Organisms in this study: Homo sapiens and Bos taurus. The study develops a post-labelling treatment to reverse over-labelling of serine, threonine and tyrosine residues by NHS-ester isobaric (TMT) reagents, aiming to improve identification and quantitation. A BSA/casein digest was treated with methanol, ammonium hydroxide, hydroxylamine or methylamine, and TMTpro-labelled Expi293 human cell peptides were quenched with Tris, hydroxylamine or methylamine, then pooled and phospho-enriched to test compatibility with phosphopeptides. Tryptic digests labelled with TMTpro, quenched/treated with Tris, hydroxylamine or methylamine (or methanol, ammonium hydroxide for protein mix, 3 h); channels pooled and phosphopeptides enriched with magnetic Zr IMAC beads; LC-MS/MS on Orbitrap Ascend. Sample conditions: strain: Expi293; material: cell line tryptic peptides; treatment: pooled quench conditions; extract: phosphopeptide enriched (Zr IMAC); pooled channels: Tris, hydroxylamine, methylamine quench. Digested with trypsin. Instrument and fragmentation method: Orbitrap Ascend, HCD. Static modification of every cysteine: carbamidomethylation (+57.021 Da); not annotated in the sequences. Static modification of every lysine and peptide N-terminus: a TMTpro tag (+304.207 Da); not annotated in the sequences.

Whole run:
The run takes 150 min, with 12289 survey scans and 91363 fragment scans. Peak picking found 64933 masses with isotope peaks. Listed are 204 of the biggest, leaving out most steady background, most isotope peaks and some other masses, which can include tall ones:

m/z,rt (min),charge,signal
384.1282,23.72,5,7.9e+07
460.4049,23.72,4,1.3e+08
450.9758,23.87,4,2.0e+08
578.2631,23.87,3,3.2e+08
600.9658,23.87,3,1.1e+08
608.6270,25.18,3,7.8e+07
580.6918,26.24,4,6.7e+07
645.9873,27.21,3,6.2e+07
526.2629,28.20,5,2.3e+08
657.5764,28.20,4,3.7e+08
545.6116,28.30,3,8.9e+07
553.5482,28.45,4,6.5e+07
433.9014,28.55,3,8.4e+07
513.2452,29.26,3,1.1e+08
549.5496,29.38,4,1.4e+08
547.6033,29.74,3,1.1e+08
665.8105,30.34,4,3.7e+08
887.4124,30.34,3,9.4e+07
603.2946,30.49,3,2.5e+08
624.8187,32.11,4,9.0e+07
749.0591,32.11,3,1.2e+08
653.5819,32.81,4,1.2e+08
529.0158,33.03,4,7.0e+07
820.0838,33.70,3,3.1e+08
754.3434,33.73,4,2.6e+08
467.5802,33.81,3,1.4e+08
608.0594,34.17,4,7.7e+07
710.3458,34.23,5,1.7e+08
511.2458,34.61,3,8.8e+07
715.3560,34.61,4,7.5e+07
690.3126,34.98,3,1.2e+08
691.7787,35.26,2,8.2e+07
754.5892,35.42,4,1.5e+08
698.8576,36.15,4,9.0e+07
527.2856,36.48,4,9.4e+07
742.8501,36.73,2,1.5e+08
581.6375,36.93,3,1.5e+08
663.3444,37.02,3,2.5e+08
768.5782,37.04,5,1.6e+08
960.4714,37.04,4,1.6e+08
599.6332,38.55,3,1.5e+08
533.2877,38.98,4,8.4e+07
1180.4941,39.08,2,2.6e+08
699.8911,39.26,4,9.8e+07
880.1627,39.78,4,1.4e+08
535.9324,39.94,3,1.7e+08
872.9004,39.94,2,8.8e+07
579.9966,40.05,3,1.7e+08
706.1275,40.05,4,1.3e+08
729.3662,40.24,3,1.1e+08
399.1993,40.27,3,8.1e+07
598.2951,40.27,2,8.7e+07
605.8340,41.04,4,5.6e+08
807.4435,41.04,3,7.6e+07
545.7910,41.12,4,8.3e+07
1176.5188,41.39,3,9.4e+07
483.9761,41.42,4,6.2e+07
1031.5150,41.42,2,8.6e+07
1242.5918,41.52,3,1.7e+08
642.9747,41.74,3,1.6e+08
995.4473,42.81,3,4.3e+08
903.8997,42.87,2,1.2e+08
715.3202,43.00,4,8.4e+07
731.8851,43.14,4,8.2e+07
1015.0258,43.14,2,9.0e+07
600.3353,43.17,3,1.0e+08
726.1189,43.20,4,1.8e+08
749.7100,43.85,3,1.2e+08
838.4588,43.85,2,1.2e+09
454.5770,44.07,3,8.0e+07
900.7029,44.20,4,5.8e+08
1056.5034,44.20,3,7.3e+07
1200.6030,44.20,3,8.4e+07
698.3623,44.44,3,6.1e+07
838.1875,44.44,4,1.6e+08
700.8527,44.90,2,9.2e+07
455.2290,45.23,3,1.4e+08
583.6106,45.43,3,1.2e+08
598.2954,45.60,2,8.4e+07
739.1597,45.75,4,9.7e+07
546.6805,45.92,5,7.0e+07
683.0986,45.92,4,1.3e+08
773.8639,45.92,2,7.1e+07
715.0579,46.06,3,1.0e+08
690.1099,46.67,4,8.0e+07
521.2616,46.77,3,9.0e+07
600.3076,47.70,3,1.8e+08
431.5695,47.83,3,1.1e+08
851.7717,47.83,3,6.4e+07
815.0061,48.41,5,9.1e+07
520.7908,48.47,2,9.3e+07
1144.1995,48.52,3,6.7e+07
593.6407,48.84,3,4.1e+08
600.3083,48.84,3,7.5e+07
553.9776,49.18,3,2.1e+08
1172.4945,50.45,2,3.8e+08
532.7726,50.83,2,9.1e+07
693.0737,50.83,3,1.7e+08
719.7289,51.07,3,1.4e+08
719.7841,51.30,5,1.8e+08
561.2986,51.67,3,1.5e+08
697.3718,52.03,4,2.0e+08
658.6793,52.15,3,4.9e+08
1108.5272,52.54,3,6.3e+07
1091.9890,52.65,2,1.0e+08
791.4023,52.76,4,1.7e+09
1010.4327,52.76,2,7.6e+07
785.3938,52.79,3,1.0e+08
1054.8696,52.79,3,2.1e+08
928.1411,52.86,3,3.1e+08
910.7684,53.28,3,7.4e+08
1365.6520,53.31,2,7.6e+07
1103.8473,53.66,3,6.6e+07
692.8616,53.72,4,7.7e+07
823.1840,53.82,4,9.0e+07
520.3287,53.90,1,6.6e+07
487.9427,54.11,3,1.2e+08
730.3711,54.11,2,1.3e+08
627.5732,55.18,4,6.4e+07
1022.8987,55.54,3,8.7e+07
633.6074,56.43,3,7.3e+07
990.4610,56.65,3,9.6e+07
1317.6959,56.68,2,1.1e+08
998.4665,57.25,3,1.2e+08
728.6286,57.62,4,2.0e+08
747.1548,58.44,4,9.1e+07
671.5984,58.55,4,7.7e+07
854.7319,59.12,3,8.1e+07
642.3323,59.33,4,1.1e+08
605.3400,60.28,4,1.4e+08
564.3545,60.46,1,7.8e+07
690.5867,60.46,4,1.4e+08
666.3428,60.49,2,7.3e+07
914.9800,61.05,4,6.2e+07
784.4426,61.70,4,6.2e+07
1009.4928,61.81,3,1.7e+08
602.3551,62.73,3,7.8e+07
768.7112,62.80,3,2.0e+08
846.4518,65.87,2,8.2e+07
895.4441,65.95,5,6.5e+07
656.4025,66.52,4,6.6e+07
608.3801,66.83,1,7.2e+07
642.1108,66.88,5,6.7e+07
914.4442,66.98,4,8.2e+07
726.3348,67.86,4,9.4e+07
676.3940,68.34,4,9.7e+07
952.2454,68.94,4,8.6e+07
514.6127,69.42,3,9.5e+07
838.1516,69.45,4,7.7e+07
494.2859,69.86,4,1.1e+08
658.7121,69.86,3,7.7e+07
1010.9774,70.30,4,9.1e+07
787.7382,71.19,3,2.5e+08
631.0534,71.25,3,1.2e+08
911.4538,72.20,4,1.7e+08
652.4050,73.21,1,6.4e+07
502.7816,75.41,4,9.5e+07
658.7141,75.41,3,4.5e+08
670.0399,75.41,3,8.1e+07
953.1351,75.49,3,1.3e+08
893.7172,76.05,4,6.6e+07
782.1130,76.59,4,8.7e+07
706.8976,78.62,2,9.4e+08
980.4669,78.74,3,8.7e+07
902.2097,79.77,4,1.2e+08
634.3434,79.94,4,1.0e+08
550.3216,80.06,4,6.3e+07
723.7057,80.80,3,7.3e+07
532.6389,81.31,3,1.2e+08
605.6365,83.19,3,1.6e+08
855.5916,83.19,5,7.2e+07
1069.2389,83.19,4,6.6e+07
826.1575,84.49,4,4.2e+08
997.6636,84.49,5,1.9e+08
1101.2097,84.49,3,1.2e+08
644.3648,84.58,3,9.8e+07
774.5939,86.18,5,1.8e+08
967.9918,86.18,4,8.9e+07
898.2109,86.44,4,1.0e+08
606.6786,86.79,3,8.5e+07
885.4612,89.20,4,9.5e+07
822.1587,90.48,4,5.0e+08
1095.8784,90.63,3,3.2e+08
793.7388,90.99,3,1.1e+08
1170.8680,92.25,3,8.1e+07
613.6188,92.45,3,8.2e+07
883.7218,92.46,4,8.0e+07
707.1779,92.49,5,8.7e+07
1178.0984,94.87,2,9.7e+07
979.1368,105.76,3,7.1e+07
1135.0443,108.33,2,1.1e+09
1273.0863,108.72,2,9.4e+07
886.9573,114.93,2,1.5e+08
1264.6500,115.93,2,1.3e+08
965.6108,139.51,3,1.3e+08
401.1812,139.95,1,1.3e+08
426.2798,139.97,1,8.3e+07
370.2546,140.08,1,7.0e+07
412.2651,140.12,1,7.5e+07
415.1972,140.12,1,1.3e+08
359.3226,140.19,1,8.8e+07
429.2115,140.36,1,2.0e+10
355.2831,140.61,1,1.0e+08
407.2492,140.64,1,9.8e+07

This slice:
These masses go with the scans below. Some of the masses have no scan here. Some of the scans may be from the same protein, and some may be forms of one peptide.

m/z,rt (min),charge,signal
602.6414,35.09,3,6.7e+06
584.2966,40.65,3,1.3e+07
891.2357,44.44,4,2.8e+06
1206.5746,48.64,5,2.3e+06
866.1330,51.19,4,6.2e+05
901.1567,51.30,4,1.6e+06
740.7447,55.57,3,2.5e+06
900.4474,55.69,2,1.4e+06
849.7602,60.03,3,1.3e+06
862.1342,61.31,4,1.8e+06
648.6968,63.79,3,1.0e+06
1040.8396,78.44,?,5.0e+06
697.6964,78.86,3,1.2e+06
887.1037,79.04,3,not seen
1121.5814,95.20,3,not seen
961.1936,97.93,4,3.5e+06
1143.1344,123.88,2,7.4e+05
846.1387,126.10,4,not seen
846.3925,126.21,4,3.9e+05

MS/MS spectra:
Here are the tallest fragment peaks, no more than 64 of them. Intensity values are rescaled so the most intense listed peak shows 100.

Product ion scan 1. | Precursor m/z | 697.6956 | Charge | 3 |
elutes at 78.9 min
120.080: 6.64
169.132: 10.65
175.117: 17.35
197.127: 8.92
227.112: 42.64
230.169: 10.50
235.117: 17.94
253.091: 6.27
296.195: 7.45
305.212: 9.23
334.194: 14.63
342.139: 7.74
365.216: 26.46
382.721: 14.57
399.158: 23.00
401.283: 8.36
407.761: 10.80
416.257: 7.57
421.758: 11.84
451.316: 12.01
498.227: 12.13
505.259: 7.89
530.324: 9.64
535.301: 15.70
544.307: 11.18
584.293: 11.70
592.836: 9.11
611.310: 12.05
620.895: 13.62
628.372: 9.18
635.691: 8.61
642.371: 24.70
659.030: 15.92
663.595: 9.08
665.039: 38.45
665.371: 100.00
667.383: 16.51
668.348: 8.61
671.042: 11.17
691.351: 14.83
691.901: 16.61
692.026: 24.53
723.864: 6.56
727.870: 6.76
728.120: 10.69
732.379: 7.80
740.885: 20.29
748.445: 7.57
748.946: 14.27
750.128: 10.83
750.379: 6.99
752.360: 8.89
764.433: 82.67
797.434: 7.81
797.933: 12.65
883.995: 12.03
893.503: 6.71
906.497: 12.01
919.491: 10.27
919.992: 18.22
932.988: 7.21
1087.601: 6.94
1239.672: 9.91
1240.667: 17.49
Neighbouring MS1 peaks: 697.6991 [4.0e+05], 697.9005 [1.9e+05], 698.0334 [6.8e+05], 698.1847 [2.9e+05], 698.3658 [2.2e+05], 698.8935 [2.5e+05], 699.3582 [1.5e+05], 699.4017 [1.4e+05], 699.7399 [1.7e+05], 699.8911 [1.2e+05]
Peak labels: y2+ 227.112; internal-PVV 296.195; cleaved tag 305.212; y3+ 342.139; b4-H3PO4++ 365.216; y4+ 399.158; b5-H3PO4++ 421.758; y5+ 498.227; b6-H2O++ 505.259; b8-H3PO4++ 544.307; b8-H2O++ 584.293; b9-H3PO4++ 592.836; y6+ 611.310; b10-H3PO4++ 642.371; p-H3PO4+++ 665.039; b10++ 691.351; b11-H3PO4++ 691.901; p-NH3+++ 692.026; b11-NH3++ 732.379; b11++ 740.885; b12-H3PO4++ 748.445; b12++ 797.434; b12++ iso1 797.933; b15-H3PO4++ 883.995; y9+ 906.497; b15++ 932.988; b8-H3PO4+ 1087.601
Proposed sequence: QRAS[Phospho]LSSAPVVLVGDHA [firm, 98%]

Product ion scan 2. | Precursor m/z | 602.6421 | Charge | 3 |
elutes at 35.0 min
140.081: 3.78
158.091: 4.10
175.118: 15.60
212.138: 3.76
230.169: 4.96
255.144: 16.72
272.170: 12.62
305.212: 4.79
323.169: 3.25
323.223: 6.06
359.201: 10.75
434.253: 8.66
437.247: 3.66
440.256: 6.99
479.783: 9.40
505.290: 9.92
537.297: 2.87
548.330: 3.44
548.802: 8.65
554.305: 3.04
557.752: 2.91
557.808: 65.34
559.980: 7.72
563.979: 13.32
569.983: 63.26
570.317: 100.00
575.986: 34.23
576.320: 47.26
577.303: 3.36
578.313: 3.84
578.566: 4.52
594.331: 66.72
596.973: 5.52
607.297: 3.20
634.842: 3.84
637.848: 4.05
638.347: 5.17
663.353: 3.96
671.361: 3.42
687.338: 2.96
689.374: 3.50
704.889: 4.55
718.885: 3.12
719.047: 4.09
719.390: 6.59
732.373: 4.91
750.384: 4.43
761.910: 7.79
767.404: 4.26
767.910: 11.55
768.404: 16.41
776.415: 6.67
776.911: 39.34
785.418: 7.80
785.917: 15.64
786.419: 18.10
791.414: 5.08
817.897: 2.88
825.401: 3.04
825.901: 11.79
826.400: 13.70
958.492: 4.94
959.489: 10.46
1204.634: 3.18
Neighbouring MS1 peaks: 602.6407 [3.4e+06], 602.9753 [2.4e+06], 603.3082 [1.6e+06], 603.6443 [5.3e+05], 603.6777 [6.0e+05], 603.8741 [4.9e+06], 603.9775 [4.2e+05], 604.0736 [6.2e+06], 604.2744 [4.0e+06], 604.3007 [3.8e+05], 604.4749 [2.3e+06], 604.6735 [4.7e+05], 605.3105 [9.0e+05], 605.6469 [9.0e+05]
Peak labels: no assignments
Proposed sequence: no peptide assigned

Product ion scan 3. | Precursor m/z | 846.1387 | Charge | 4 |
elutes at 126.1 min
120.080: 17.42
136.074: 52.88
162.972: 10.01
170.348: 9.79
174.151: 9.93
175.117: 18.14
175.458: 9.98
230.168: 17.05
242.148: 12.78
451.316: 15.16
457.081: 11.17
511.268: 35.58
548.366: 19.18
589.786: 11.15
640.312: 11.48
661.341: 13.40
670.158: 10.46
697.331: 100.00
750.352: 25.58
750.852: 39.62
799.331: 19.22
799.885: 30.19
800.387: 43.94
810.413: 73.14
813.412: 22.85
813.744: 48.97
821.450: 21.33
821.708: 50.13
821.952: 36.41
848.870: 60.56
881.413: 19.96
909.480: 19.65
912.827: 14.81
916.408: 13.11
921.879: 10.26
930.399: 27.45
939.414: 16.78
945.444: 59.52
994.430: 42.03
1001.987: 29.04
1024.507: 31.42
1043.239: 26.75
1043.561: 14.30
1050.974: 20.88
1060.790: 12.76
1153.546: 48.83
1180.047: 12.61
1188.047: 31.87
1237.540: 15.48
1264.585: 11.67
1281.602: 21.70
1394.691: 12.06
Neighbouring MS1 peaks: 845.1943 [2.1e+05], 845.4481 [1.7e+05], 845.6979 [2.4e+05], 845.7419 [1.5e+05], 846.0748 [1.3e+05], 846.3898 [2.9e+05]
Peak labels: imm(F) 120.080; imm(Y) 136.074; y1+ 175.117; internal-QL 242.148; y5+ 511.268; y6+ 640.312; b4-H3PO4+ 661.341; y7+ 697.331; b11-H3PO4++ 750.352; b11-H3PO4++ iso1 750.852; b11++ 799.331; b12-H3PO4++ 799.885; b12-H3PO4++ iso1 800.387; y8+ 810.413; b12++ 848.870; b13-H3PO4++ 881.413; y9+ 909.480; b13++ 930.399; b14-H3PO4++ 945.444; b14++ 994.430; b15-H3PO4++ 1001.987; y10+ 1024.507; b15++ 1050.974; y11+ 1153.546; b18-H3PO4++ 1188.047; y12-NH3+ 1264.585; y12+ 1281.602; y13+ 1394.691
Proposed sequence: AT[Phospho]DSFSGRFEDVYQLQEDVLGEGAHAR [tentative, 50%] or ATDS[Phospho]FSGRFEDVYQLQEDVLGEGAHAR [tentative, 40%] or ATDSFS[Phospho]GRFEDVYQLQEDVLGEGAHAR [speculative, 5%]
Same sequence; the site is what is uncertain.

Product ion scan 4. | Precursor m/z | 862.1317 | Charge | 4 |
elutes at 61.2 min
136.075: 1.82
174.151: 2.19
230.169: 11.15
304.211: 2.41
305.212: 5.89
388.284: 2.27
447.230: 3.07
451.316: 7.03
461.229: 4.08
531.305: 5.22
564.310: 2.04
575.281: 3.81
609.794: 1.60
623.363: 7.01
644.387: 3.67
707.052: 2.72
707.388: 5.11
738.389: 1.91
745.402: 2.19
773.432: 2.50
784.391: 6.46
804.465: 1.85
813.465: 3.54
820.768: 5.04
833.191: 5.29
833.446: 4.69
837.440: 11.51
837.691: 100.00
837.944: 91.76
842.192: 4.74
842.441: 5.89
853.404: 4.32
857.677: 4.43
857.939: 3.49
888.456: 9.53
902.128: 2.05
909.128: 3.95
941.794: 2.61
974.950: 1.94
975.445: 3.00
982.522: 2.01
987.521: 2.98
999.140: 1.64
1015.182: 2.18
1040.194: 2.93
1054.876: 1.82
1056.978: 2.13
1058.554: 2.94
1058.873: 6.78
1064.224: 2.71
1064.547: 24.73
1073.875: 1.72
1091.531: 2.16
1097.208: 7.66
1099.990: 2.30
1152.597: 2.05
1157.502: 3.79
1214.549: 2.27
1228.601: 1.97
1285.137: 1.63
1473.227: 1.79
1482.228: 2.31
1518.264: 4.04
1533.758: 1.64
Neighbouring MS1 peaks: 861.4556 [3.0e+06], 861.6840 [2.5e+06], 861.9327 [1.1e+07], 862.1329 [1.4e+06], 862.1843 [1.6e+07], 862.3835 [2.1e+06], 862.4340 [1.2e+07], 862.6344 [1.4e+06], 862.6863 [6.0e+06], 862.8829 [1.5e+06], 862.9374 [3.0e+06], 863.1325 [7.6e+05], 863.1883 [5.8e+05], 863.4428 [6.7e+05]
Peak labels: imm(Y) 136.075; cleaved tag 305.212; b6++ 461.229; b3+ 564.310; b8++ 575.281; b9-H2O++ 609.794; b5+ 784.391; y16-H3PO4++ 853.404; y19-H3PO4++ 974.950; y19-H3PO4++ iso1 975.445; y21-H3PO4++ 1099.990; y22-H3PO4++ 1157.502
Proposed sequence: GMAYGHIDSYGADDS[Phospho]EEEGAGPVERPPVR [fair, 80%] or GMAYGHIDS[Phospho]YGADDSEEEGAGPVERPPVR [speculative, 5%]
Same sequence; the site is what is uncertain.

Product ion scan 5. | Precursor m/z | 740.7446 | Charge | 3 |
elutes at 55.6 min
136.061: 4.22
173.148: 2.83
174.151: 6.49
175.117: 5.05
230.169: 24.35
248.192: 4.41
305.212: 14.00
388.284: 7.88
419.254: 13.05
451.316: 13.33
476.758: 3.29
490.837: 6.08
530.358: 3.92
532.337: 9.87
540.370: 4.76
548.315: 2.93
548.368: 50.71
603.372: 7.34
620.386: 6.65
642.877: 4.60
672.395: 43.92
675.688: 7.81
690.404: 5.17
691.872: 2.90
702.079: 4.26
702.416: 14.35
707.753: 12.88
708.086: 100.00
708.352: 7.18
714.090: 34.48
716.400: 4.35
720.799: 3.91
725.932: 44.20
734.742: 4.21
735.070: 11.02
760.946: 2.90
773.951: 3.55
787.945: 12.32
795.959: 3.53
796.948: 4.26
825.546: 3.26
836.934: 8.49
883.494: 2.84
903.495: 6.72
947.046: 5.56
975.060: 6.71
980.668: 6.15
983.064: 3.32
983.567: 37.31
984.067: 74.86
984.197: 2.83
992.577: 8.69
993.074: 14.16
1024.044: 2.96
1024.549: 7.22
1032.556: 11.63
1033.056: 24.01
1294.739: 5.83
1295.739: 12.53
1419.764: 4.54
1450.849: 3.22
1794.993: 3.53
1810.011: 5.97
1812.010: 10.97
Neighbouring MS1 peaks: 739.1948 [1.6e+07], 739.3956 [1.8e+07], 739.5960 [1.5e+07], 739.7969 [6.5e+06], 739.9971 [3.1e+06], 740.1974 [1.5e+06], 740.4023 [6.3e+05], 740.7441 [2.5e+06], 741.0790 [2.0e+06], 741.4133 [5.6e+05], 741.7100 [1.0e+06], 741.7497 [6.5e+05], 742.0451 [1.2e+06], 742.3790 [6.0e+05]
Peak labels: cleaved tag 305.212; b1+ 419.254; y1+ 451.316; y3++ 490.837; y2-H2O+ 530.358; b2+ 532.337; y4++ 540.370; y2+ 548.368; b3+ 603.372; y5++ 620.386; b4-H3PO4+ 672.395; p-H3PO4+++ 708.086; y7++ 725.932; p-H2O+++ 734.742; p-NH3+++ 735.070; b9-H3PO4++ 787.945; y9-H3PO4++ 795.959; b9++ 836.934; b6-H3PO4+ 883.494; internal-PNCVK 903.495; y3+ 980.668; y7+ 1450.849
Proposed sequence: NLAS[Phospho]PNCVKPK [firm, 99%]

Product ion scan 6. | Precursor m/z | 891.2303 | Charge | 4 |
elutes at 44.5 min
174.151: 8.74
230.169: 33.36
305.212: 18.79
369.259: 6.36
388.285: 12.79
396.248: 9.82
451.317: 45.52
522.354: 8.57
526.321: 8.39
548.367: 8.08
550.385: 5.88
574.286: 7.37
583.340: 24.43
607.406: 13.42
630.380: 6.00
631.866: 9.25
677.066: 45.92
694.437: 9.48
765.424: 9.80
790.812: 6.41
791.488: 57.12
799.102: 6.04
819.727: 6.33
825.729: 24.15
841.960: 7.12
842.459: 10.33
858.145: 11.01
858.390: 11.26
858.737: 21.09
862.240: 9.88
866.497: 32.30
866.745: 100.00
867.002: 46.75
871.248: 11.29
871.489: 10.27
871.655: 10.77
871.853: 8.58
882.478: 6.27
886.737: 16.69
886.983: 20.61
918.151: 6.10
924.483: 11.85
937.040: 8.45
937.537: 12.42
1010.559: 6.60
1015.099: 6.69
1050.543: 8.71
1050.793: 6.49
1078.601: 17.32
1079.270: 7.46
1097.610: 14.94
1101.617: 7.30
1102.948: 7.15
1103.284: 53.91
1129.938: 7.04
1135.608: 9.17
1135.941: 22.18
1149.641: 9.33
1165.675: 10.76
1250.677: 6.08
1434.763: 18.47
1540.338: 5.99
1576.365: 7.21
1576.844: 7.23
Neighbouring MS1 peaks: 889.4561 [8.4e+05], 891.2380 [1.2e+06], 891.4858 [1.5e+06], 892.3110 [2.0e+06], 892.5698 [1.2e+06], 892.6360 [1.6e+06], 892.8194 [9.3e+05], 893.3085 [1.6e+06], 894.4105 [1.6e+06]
Peak labels: cleaved tag 305.212; b1++ 369.259; y5++ 396.248; y1+ 451.317; b4++ 526.321; y2+ 550.385; b6++ 583.340; y3+ 607.406; b10+++ 630.380; b7++ 631.866; y4+ 694.437; y5+ 791.488; p-H3PO4++++ 866.497; p-H3PO4++++ iso1 866.745; p-H3PO4++++ iso2 867.002; p-NH3++++ 886.737; p-NH3++++ iso1 886.983; b12-H3PO4++ 1015.099; y8+ 1078.601; y9+ 1149.641; b6+ 1165.675; y10+ 1250.677; y12+ 1434.763
Proposed sequence: KGEQGGPPPKAS[Phospho]PSTAGETPSGVK via the M+1 peak [firm, 99%]

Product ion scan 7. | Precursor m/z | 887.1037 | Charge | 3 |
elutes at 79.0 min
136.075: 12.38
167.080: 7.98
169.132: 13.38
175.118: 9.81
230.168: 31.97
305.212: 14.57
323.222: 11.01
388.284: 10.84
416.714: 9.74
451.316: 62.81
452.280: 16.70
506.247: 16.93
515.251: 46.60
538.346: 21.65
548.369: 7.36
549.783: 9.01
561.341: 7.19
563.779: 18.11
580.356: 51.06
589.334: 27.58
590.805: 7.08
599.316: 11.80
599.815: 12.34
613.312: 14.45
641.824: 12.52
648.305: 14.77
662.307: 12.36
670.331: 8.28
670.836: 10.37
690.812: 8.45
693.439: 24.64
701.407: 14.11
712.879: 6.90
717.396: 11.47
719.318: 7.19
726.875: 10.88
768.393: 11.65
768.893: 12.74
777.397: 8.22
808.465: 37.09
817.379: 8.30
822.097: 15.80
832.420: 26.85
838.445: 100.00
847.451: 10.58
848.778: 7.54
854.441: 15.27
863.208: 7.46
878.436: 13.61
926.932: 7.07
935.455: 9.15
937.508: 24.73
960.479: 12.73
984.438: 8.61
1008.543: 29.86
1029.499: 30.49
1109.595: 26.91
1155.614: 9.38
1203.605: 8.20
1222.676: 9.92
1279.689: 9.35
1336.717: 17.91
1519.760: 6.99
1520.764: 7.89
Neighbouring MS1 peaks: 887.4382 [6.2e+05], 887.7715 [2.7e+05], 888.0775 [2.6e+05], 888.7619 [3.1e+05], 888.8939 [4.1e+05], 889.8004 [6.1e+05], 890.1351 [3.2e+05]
Peak labels: cleaved tag 305.212; b4++ 416.714; y1+ 451.316; b1+ 452.280; b6-H3PO4++ 515.251; a2+ 561.341; b7-H3PO4++ 563.779; y2+ 580.356; b2+ 589.334; b8-H3PO4++ 613.312; b9-H3PO4++ 641.824; b8++ 662.307; b10-H3PO4++ 670.331; b10-H3PO4++ iso1 670.836; b9++ 690.812; y3+ 693.439; b3+ 717.396; b10++ 719.318; b11-H3PO4++ 726.875; b12-H3PO4++ 777.397; y4+ 808.465; b12-H2O++ 817.379; b4+ 832.420; p-H3PO4+++ 854.441; y5+ 937.508; b5+ 960.479; y6+ 1008.543; b6-H3PO4+ 1029.499; y7+ 1109.595; y8+ 1222.676; y9+ 1279.689; y10+ 1336.717
Proposed sequence: FHQDQS[Phospho]PVGGLTAEDIEK [firm, 99%]

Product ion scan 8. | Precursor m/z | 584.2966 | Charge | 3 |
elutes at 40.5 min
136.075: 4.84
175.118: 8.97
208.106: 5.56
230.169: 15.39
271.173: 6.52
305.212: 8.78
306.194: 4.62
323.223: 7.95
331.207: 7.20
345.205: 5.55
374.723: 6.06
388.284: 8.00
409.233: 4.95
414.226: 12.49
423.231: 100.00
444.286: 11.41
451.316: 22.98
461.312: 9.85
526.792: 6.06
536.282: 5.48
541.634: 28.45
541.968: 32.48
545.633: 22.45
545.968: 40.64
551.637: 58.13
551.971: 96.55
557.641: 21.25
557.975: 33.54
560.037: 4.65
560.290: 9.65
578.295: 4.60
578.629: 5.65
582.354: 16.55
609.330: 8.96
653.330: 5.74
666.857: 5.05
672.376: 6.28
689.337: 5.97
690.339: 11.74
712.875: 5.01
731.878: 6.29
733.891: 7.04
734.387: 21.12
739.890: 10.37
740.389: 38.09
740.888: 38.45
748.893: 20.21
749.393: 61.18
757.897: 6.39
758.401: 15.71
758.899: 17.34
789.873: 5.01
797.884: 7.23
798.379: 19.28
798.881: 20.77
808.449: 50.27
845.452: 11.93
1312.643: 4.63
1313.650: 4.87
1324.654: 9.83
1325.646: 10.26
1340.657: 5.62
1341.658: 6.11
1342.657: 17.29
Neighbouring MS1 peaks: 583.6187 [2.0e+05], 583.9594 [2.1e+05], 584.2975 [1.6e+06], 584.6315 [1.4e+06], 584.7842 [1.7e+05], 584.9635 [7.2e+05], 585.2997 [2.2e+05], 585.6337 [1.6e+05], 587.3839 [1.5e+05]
Peak labels: b2-NH3++ 271.173; cleaved tag 305.212; b3++ 345.205; b5-H3PO4++ 423.231; y1+ 451.316; b1+ 461.312; b7-H3PO4++ 536.282; p-H3PO4+++ 551.637; p-H3PO4+++ iso1 551.971; p-H2O+++ 578.295; p-H2O+++ iso1 578.629; y2+ 582.354; b3-NH3+ 672.376; y4+ 808.449; b5-H3PO4+ 845.452
Proposed sequence: RPMSS[Phospho]PEMK [good, 85%] or RPMS[Phospho]SPEMK [speculative, 10%]
Same sequence; the site is what is uncertain.

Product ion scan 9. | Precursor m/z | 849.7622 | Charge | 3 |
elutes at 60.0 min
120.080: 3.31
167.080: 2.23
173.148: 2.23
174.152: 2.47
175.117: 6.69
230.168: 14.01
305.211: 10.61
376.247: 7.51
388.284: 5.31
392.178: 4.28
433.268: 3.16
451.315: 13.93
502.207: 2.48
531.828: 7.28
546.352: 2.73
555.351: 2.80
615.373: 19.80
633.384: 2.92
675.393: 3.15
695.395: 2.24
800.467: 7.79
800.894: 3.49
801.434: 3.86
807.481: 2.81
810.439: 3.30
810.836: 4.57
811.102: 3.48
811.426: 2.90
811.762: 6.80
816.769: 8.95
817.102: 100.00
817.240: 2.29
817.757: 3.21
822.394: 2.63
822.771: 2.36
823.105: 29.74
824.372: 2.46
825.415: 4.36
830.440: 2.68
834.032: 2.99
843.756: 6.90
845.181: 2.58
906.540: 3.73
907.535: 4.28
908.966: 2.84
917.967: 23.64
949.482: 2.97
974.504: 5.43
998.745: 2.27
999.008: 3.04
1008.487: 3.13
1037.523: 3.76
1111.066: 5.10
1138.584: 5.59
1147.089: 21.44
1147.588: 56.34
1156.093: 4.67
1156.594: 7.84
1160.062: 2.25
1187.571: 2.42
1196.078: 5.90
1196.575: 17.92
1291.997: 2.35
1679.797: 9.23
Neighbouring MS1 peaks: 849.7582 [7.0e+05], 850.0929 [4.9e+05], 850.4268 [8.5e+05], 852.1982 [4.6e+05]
Peak labels: cleaved tag 305.211; b1+ 376.247; b2+ 433.268; y1+ 451.315; y6++ 531.828; b3+ 546.352; b4-H3PO4+ 615.373; y4+ 807.481; p-H3PO4+++ 817.102; y11-NH3++ 825.415; p-H2O+++ 843.756; y13-H2O++ 908.966; y13++ 917.967; y16-H3PO4++ 1037.523
Proposed sequence: AGLS[Phospho]PANCQSDRVNLEK [fair, 70%] or AGLSPANCQS[Phospho]DRVNLEK [speculative, 15%]
Same sequence; the site is what is uncertain.

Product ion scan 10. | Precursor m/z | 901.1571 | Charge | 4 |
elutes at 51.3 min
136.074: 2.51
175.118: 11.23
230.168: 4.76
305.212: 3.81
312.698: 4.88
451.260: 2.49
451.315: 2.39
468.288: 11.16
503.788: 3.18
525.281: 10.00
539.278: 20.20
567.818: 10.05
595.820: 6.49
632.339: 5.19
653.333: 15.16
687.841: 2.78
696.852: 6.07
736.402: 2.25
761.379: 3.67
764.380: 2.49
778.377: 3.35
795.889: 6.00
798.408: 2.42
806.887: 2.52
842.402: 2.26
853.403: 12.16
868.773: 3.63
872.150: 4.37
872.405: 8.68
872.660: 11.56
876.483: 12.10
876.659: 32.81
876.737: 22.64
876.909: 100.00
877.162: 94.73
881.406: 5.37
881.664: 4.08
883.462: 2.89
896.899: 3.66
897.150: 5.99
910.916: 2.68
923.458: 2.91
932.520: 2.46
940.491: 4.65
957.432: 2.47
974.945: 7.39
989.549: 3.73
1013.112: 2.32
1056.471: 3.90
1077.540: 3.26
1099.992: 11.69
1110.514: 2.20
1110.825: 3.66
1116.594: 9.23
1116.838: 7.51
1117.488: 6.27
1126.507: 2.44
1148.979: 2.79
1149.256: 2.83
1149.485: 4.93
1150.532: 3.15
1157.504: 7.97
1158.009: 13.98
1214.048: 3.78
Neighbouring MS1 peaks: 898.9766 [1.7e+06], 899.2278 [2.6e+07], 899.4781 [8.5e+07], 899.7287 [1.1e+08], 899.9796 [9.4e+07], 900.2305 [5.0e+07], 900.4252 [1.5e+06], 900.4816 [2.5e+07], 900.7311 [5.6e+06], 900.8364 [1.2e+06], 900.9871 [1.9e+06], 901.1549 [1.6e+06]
Peak labels: imm(Y) 136.074; y1+ 175.118; cleaved tag 305.212; y5++ 312.698; y4-NH3+ 451.260; y4+ 468.288; y9++ 503.788; b7++ 539.278; y11++ 567.818; b8++ 595.820; y12++ 632.339; b9++ 653.333; b10-H2O++ 687.841; b10++ 696.852; y6-NH3+ 736.402; y14++ 761.379; b11++ 778.377; y15-H3PO4++ 795.889; b12++ 806.887; b13++ 842.402; y16-H3PO4++ 853.403; p-H3PO4++++ 876.659; p-H3PO4++++ iso1 876.909; p-H3PO4++++ iso2 877.162; b5+ 883.462; p-NH3++++ 896.899; p-NH3++++ iso1 897.150; y17-H3PO4++ 910.916; b6-NH3+ 923.458; y8-NH3+ 932.520; b6+ 940.491; b15++ 957.432; y19-H3PO4++ 974.945; y9-NH3+ 989.549; b17-H3PO4++ 1056.471; b7+ 1077.540; y21-H3PO4++ 1099.992; y21++ 1148.979; y21++ iso1 1149.485; y22-H3PO4++ 1157.504; y22-H3PO4++ iso1 1158.009; y23-H3PO4++ 1214.048
Proposed sequence: RGMAYGHIDSYGADDS[Phospho]EEEGAGPVERPPVR [firm, 99%]

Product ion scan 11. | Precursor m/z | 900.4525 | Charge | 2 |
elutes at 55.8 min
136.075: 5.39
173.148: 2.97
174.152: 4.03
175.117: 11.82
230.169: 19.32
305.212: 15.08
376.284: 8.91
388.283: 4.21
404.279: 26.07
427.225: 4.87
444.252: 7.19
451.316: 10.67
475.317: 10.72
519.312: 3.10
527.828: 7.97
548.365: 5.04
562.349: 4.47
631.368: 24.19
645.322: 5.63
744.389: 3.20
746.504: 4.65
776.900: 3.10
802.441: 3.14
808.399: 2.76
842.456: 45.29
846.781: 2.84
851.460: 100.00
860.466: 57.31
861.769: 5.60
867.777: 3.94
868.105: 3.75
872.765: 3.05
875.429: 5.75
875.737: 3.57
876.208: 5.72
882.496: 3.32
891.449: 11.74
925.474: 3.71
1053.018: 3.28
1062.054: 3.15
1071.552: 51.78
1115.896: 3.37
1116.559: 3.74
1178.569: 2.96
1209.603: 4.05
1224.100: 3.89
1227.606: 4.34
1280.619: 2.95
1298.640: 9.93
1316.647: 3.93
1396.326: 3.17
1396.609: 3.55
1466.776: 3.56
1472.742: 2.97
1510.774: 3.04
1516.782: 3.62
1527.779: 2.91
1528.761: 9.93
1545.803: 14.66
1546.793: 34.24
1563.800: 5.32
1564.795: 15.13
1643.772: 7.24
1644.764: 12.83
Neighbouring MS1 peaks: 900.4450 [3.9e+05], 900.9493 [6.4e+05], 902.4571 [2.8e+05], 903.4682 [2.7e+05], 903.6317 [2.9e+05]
Peak labels: y1+ 175.117; cleaved tag 305.212; a1+ 376.284; b1+ 404.279; y4-NH3+ 427.225; y4+ 444.252; b2+ 475.317; b3+ 562.349; b4-H3PO4+ 631.368; y6+ 645.322; y7+ 744.389; b5-H2O+ 808.399; p-H3PO4++ 851.460; y8+ 875.429; p-H2O++ 891.449; b6+ 925.474; y10+ 1071.552; y12-H3PO4+ 1227.606; y13-H3PO4+ 1298.640; y13+ 1396.609; b13-H3PO4+ 1527.779
Proposed sequence: VASS[Phospho]PVMVSNPATR [firm, 99%]

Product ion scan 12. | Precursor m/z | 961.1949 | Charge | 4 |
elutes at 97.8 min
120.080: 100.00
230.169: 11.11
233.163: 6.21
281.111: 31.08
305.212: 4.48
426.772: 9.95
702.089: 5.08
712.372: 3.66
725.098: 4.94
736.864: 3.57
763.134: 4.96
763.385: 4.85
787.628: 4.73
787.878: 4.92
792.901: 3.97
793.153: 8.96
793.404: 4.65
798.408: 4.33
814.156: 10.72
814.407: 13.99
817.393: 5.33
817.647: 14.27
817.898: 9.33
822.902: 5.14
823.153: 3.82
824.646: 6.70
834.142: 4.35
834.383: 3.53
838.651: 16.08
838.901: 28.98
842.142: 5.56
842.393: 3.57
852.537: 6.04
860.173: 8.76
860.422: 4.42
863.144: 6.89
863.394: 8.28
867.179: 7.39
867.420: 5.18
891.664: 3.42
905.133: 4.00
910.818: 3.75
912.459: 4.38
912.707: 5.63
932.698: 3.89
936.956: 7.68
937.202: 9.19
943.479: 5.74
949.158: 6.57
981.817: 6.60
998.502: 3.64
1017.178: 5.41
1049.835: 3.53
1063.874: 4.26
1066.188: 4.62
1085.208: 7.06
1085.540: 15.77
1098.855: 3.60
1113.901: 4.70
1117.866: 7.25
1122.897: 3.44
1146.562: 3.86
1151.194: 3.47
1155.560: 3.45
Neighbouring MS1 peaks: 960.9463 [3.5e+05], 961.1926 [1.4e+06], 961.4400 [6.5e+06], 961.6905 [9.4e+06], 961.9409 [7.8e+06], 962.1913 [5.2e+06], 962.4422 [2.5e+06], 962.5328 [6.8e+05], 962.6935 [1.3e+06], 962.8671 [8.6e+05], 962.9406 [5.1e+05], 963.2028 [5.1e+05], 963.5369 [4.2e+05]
Peak labels: no assignments
Proposed sequence: none found

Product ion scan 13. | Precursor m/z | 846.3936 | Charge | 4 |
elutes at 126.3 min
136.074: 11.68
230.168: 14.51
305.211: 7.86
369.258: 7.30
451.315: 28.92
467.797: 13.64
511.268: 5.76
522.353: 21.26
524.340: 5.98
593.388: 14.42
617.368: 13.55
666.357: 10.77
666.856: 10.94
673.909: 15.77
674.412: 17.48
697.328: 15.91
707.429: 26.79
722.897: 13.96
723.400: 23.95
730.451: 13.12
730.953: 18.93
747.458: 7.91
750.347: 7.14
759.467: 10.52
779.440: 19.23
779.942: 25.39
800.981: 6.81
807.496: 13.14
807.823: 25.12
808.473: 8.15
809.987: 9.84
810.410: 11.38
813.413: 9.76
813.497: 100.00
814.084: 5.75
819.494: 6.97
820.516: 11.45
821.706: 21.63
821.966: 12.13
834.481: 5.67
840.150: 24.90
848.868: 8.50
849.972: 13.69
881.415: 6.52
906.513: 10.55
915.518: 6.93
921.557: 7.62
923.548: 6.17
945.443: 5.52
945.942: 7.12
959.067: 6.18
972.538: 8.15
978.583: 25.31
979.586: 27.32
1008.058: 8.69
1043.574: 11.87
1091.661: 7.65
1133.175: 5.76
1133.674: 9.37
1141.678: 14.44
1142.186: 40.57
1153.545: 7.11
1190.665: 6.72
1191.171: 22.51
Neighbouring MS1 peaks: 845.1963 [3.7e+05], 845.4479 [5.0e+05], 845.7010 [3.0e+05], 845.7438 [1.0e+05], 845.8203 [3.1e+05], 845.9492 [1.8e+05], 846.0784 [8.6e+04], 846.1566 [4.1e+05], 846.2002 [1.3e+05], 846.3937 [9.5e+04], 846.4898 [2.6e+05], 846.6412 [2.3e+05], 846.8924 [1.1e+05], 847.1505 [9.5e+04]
Peak labels: imm(Y) 136.074; cleaved tag 305.211; y5+ 511.268; y7+ 697.328; b11-H3PO4++ 750.347; y8+ 810.410; b12++ 848.868; b13-H3PO4++ 881.415; b14-H3PO4++ 945.443; b14-H3PO4++ iso1 945.942; y11+ 1153.545
Proposed sequence: AT[Phospho]DSFSGRFEDVYQLQEDVLGEGAHAR via the M+1 peak [tentative, 40%] or ATDS[Phospho]FSGRFEDVYQLQEDVLGEGAHAR via the M+1 peak [speculative, 35%] or ATDSFS[Phospho]GRFEDVYQLQEDVLGEGAHAR via the M+1 peak [speculative, 15%]
Same sequence; the site is what is uncertain.

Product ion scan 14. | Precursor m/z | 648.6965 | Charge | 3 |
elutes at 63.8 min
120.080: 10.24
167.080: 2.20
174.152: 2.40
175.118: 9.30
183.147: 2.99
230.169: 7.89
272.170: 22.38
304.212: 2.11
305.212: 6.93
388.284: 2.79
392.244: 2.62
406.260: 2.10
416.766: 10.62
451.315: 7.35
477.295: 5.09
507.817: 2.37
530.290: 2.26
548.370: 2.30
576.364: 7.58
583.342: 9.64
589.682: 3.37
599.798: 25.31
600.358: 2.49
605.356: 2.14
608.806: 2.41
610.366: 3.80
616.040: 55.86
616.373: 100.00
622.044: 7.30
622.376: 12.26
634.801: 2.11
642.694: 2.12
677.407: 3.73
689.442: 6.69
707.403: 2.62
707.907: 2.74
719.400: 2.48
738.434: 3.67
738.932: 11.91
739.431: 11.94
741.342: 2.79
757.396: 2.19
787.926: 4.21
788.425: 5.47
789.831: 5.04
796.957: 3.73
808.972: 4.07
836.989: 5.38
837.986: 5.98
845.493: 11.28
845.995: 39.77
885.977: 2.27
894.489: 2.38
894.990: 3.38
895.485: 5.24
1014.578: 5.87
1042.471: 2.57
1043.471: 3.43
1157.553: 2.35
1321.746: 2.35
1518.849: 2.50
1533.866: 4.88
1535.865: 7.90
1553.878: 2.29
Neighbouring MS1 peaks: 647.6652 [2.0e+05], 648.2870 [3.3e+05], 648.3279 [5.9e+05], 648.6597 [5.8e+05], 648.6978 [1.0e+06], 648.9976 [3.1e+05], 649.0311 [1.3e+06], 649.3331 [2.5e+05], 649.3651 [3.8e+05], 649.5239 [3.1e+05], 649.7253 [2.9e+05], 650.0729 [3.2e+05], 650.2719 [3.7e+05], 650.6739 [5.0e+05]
Peak labels: y2++ 304.212; cleaved tag 305.212; b1+ 392.244; y4++ 416.766; y1+ 451.315; y6-H3PO4++ 507.817; b3+ 605.356; p-H3PO4+++ 616.040; p-H3PO4+++ iso1 616.373; p-H2O+++ 642.694; b5+ 719.400; b8-H3PO4+ 1014.578
Proposed sequence: SNVGGLLS[Phospho]PQRK [firm, 99%]

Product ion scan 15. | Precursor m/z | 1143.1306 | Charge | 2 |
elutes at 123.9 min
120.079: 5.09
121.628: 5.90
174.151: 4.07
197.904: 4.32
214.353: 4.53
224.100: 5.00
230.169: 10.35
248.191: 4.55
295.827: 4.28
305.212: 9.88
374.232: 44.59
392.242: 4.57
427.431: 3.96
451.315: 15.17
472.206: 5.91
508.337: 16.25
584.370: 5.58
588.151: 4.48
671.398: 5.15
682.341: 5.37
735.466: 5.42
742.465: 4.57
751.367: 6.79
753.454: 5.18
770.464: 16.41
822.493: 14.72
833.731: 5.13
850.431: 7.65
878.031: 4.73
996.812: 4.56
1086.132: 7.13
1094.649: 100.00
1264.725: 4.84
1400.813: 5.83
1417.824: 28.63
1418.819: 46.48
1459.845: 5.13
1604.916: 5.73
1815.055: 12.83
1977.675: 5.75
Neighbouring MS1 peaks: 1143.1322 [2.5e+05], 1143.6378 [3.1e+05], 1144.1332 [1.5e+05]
Peak labels: cleaved tag 305.212; y1+ 451.315; b1+ 472.206; y2+ 508.337; b3-H3PO4+ 584.370; b4-H3PO4+ 671.398; b3+ 682.341; y4+ 735.466; b4-H2O+ 751.367; b5-H3PO4+ 770.464; y5+ 822.493; b5-H2O+ 850.431; y12-NH3+ 1400.813; y12+ 1417.824; y12+ iso1 1418.819
Proposed sequence: S[Phospho]PISVPGGSALISNLGK [firm, 99%]

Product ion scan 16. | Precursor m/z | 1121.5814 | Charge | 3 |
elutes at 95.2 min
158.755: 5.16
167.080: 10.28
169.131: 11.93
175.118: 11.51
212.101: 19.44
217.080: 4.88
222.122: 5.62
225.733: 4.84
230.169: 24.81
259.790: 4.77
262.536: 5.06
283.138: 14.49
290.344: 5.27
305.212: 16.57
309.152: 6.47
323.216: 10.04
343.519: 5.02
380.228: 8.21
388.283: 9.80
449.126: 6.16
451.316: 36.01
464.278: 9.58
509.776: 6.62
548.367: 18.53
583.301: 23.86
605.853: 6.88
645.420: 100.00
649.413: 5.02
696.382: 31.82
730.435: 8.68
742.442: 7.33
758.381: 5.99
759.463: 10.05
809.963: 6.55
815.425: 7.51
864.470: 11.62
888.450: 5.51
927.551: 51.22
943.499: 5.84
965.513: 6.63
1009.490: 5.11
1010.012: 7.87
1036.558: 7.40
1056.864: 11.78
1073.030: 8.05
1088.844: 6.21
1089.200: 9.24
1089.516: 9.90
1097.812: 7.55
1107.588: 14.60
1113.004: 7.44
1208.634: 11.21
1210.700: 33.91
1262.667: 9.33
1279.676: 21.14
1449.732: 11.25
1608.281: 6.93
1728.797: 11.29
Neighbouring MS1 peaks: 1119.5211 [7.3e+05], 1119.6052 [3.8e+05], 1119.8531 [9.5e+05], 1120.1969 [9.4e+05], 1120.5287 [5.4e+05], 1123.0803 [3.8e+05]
Peak labels: internal-PN 212.101; internal-PAN 283.138; cleaved tag 305.212; internal-PNP 309.152; y3++ 323.216; y1+ 451.316; y6++ 464.278; y2+ 548.367; b2+ 583.301; y9++ 605.853; y3+ 645.420; b3+ 696.382; y4+ 759.463; b5+ 864.470; y6+ 927.551; b6+ 965.513; b7+ 1036.558; b8+ 1107.588; b9+ 1208.634; y9+ 1210.700; b10+ 1279.676; b12-H3PO4+ 1449.732
Proposed sequence: YDIPATAATATS[Phospho]PTPNPVPSVPANPPK [fair, 75%] or YDIPATAATATSPT[Phospho]PNPVPSVPANPPK [speculative, 20%]
Same sequence; the site is what is uncertain.

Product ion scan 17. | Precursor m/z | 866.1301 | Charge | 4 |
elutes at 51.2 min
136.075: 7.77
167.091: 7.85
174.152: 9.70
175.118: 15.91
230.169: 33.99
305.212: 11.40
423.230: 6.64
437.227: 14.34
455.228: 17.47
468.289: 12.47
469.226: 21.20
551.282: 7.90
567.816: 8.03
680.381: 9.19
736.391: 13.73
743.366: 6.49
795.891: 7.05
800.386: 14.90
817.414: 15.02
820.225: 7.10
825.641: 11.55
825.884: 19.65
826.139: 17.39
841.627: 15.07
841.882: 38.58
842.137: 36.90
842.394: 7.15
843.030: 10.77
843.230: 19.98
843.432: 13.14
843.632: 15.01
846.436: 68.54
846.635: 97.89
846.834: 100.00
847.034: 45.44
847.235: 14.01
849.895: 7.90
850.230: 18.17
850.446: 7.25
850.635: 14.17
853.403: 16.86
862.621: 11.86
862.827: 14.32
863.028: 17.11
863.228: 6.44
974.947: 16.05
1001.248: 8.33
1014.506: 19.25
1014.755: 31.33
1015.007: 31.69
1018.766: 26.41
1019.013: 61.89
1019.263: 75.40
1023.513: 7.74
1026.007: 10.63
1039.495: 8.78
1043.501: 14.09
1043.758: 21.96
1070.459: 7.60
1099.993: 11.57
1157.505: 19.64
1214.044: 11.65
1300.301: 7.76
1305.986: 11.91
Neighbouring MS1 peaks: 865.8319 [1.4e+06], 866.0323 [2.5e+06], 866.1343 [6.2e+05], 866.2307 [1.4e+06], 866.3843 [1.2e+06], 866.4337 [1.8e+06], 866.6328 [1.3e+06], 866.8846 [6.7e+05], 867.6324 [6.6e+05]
Compared with scan 10, the neutral mass is about 140.11 Da lighter. Shared peaks include scan 10's y1+, y4+ and y11++. Shifted by that mass, divided by the ion's charge: scan 10's b5+ to 743.366 (b4+ here), b6+ to 800.386 (b5+ here), b7++ to 469.226 (b6++ here).
Peak labels: imm(Y) 136.075; y1+ 175.118; cleaved tag 305.212; y4+ 468.289; b6++ 469.226; y11++ 567.816; b5-CH4SO+ 736.391; b4+ 743.366; y15-H3PO4++ 795.891; b5+ 800.386; y16-H3PO4++ 853.403; y19-H3PO4++ 974.947; y21-H3PO4++ 1099.993; y22-H3PO4++ 1157.505; y23-H3PO4++ 1214.044
Proposed sequence: GM[Oxidation]AYGHIDSYGADDS[Phospho]EEEGAGPVERPPVR [good, 90%]

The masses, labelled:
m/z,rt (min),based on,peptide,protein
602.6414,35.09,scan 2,unknown,-
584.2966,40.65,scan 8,RPMSS[Phospho]PEMK (site uncertain),HCFC1
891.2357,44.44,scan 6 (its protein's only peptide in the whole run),KGEQGGPPPKAS[Phospho]PSTAGETPSGVK via the M+1 peak,EIF2B4 (rests on one peptide)
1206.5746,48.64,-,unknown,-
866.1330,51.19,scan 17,GM[Oxidation]AYGHIDSYGADDS[Phospho]EEEGAGPVERPPVR,PJA1
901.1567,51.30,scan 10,RGMAYGHIDSYGADDS[Phospho]EEEGAGPVERPPVR,PJA1
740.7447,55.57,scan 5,NLAS[Phospho]PNCVKPK,PJA1
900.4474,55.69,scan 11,VASS[Phospho]PVMVSNPATR,HCFC1
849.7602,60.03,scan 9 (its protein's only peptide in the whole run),AGLS[Phospho]PANCQSDRVNLEK (site uncertain),BMS1 (rests on one peptide)
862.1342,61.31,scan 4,GMAYGHIDSYGADDS[Phospho]EEEGAGPVERPPVR (site uncertain),PJA1
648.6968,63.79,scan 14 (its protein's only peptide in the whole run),SNVGGLLS[Phospho]PQRK,EYA3 (rests on one peptide)
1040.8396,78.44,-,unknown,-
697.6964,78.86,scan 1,QRAS[Phospho]LSSAPVVLVGDHA,MKNK2
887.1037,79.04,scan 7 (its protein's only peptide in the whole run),FHQDQS[Phospho]PVGGLTAEDIEK,COQ8A (rests on one peptide)
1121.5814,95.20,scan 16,YDIPATAATATS[Phospho]PTPNPVPSVPANPPK (site uncertain),HCFC1
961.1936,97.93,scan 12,unknown,-
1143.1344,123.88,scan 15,S[Phospho]PISVPGGSALISNLGK,HCFC1
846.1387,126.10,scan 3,AT[Phospho]DSFSGRFEDVYQLQEDVLGEGAHAR (site uncertain),MKNK2
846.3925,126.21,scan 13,AT[Phospho]DSFSGRFEDVYQLQEDVLGEGAHAR via the M+1 peak (site uncertain),MKNK2

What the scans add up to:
- Scans 1, 3 and 13: 2 peptides of MAP kinase-interacting serine/threonine-protein kinase 2 (MKNK2, Q9HBH9). These scans cover residues 71-97 and 449-465 of its 465 residues.
- Scans 4, 5, 10 and 17: 3 peptides of E3 ubiquitin-protein ligase Praja-1 (PJA1, Q8NG27). These scans cover residues 111-140 and 262-272 of its 643 residues.
- Scans 8, 11, 15 and 16: 4 peptides of Host cell factor 1 (HCFC1, P51610). These scans cover residues 400-426, 595-608, 666-682 and 2016-2024 of its 2035 residues.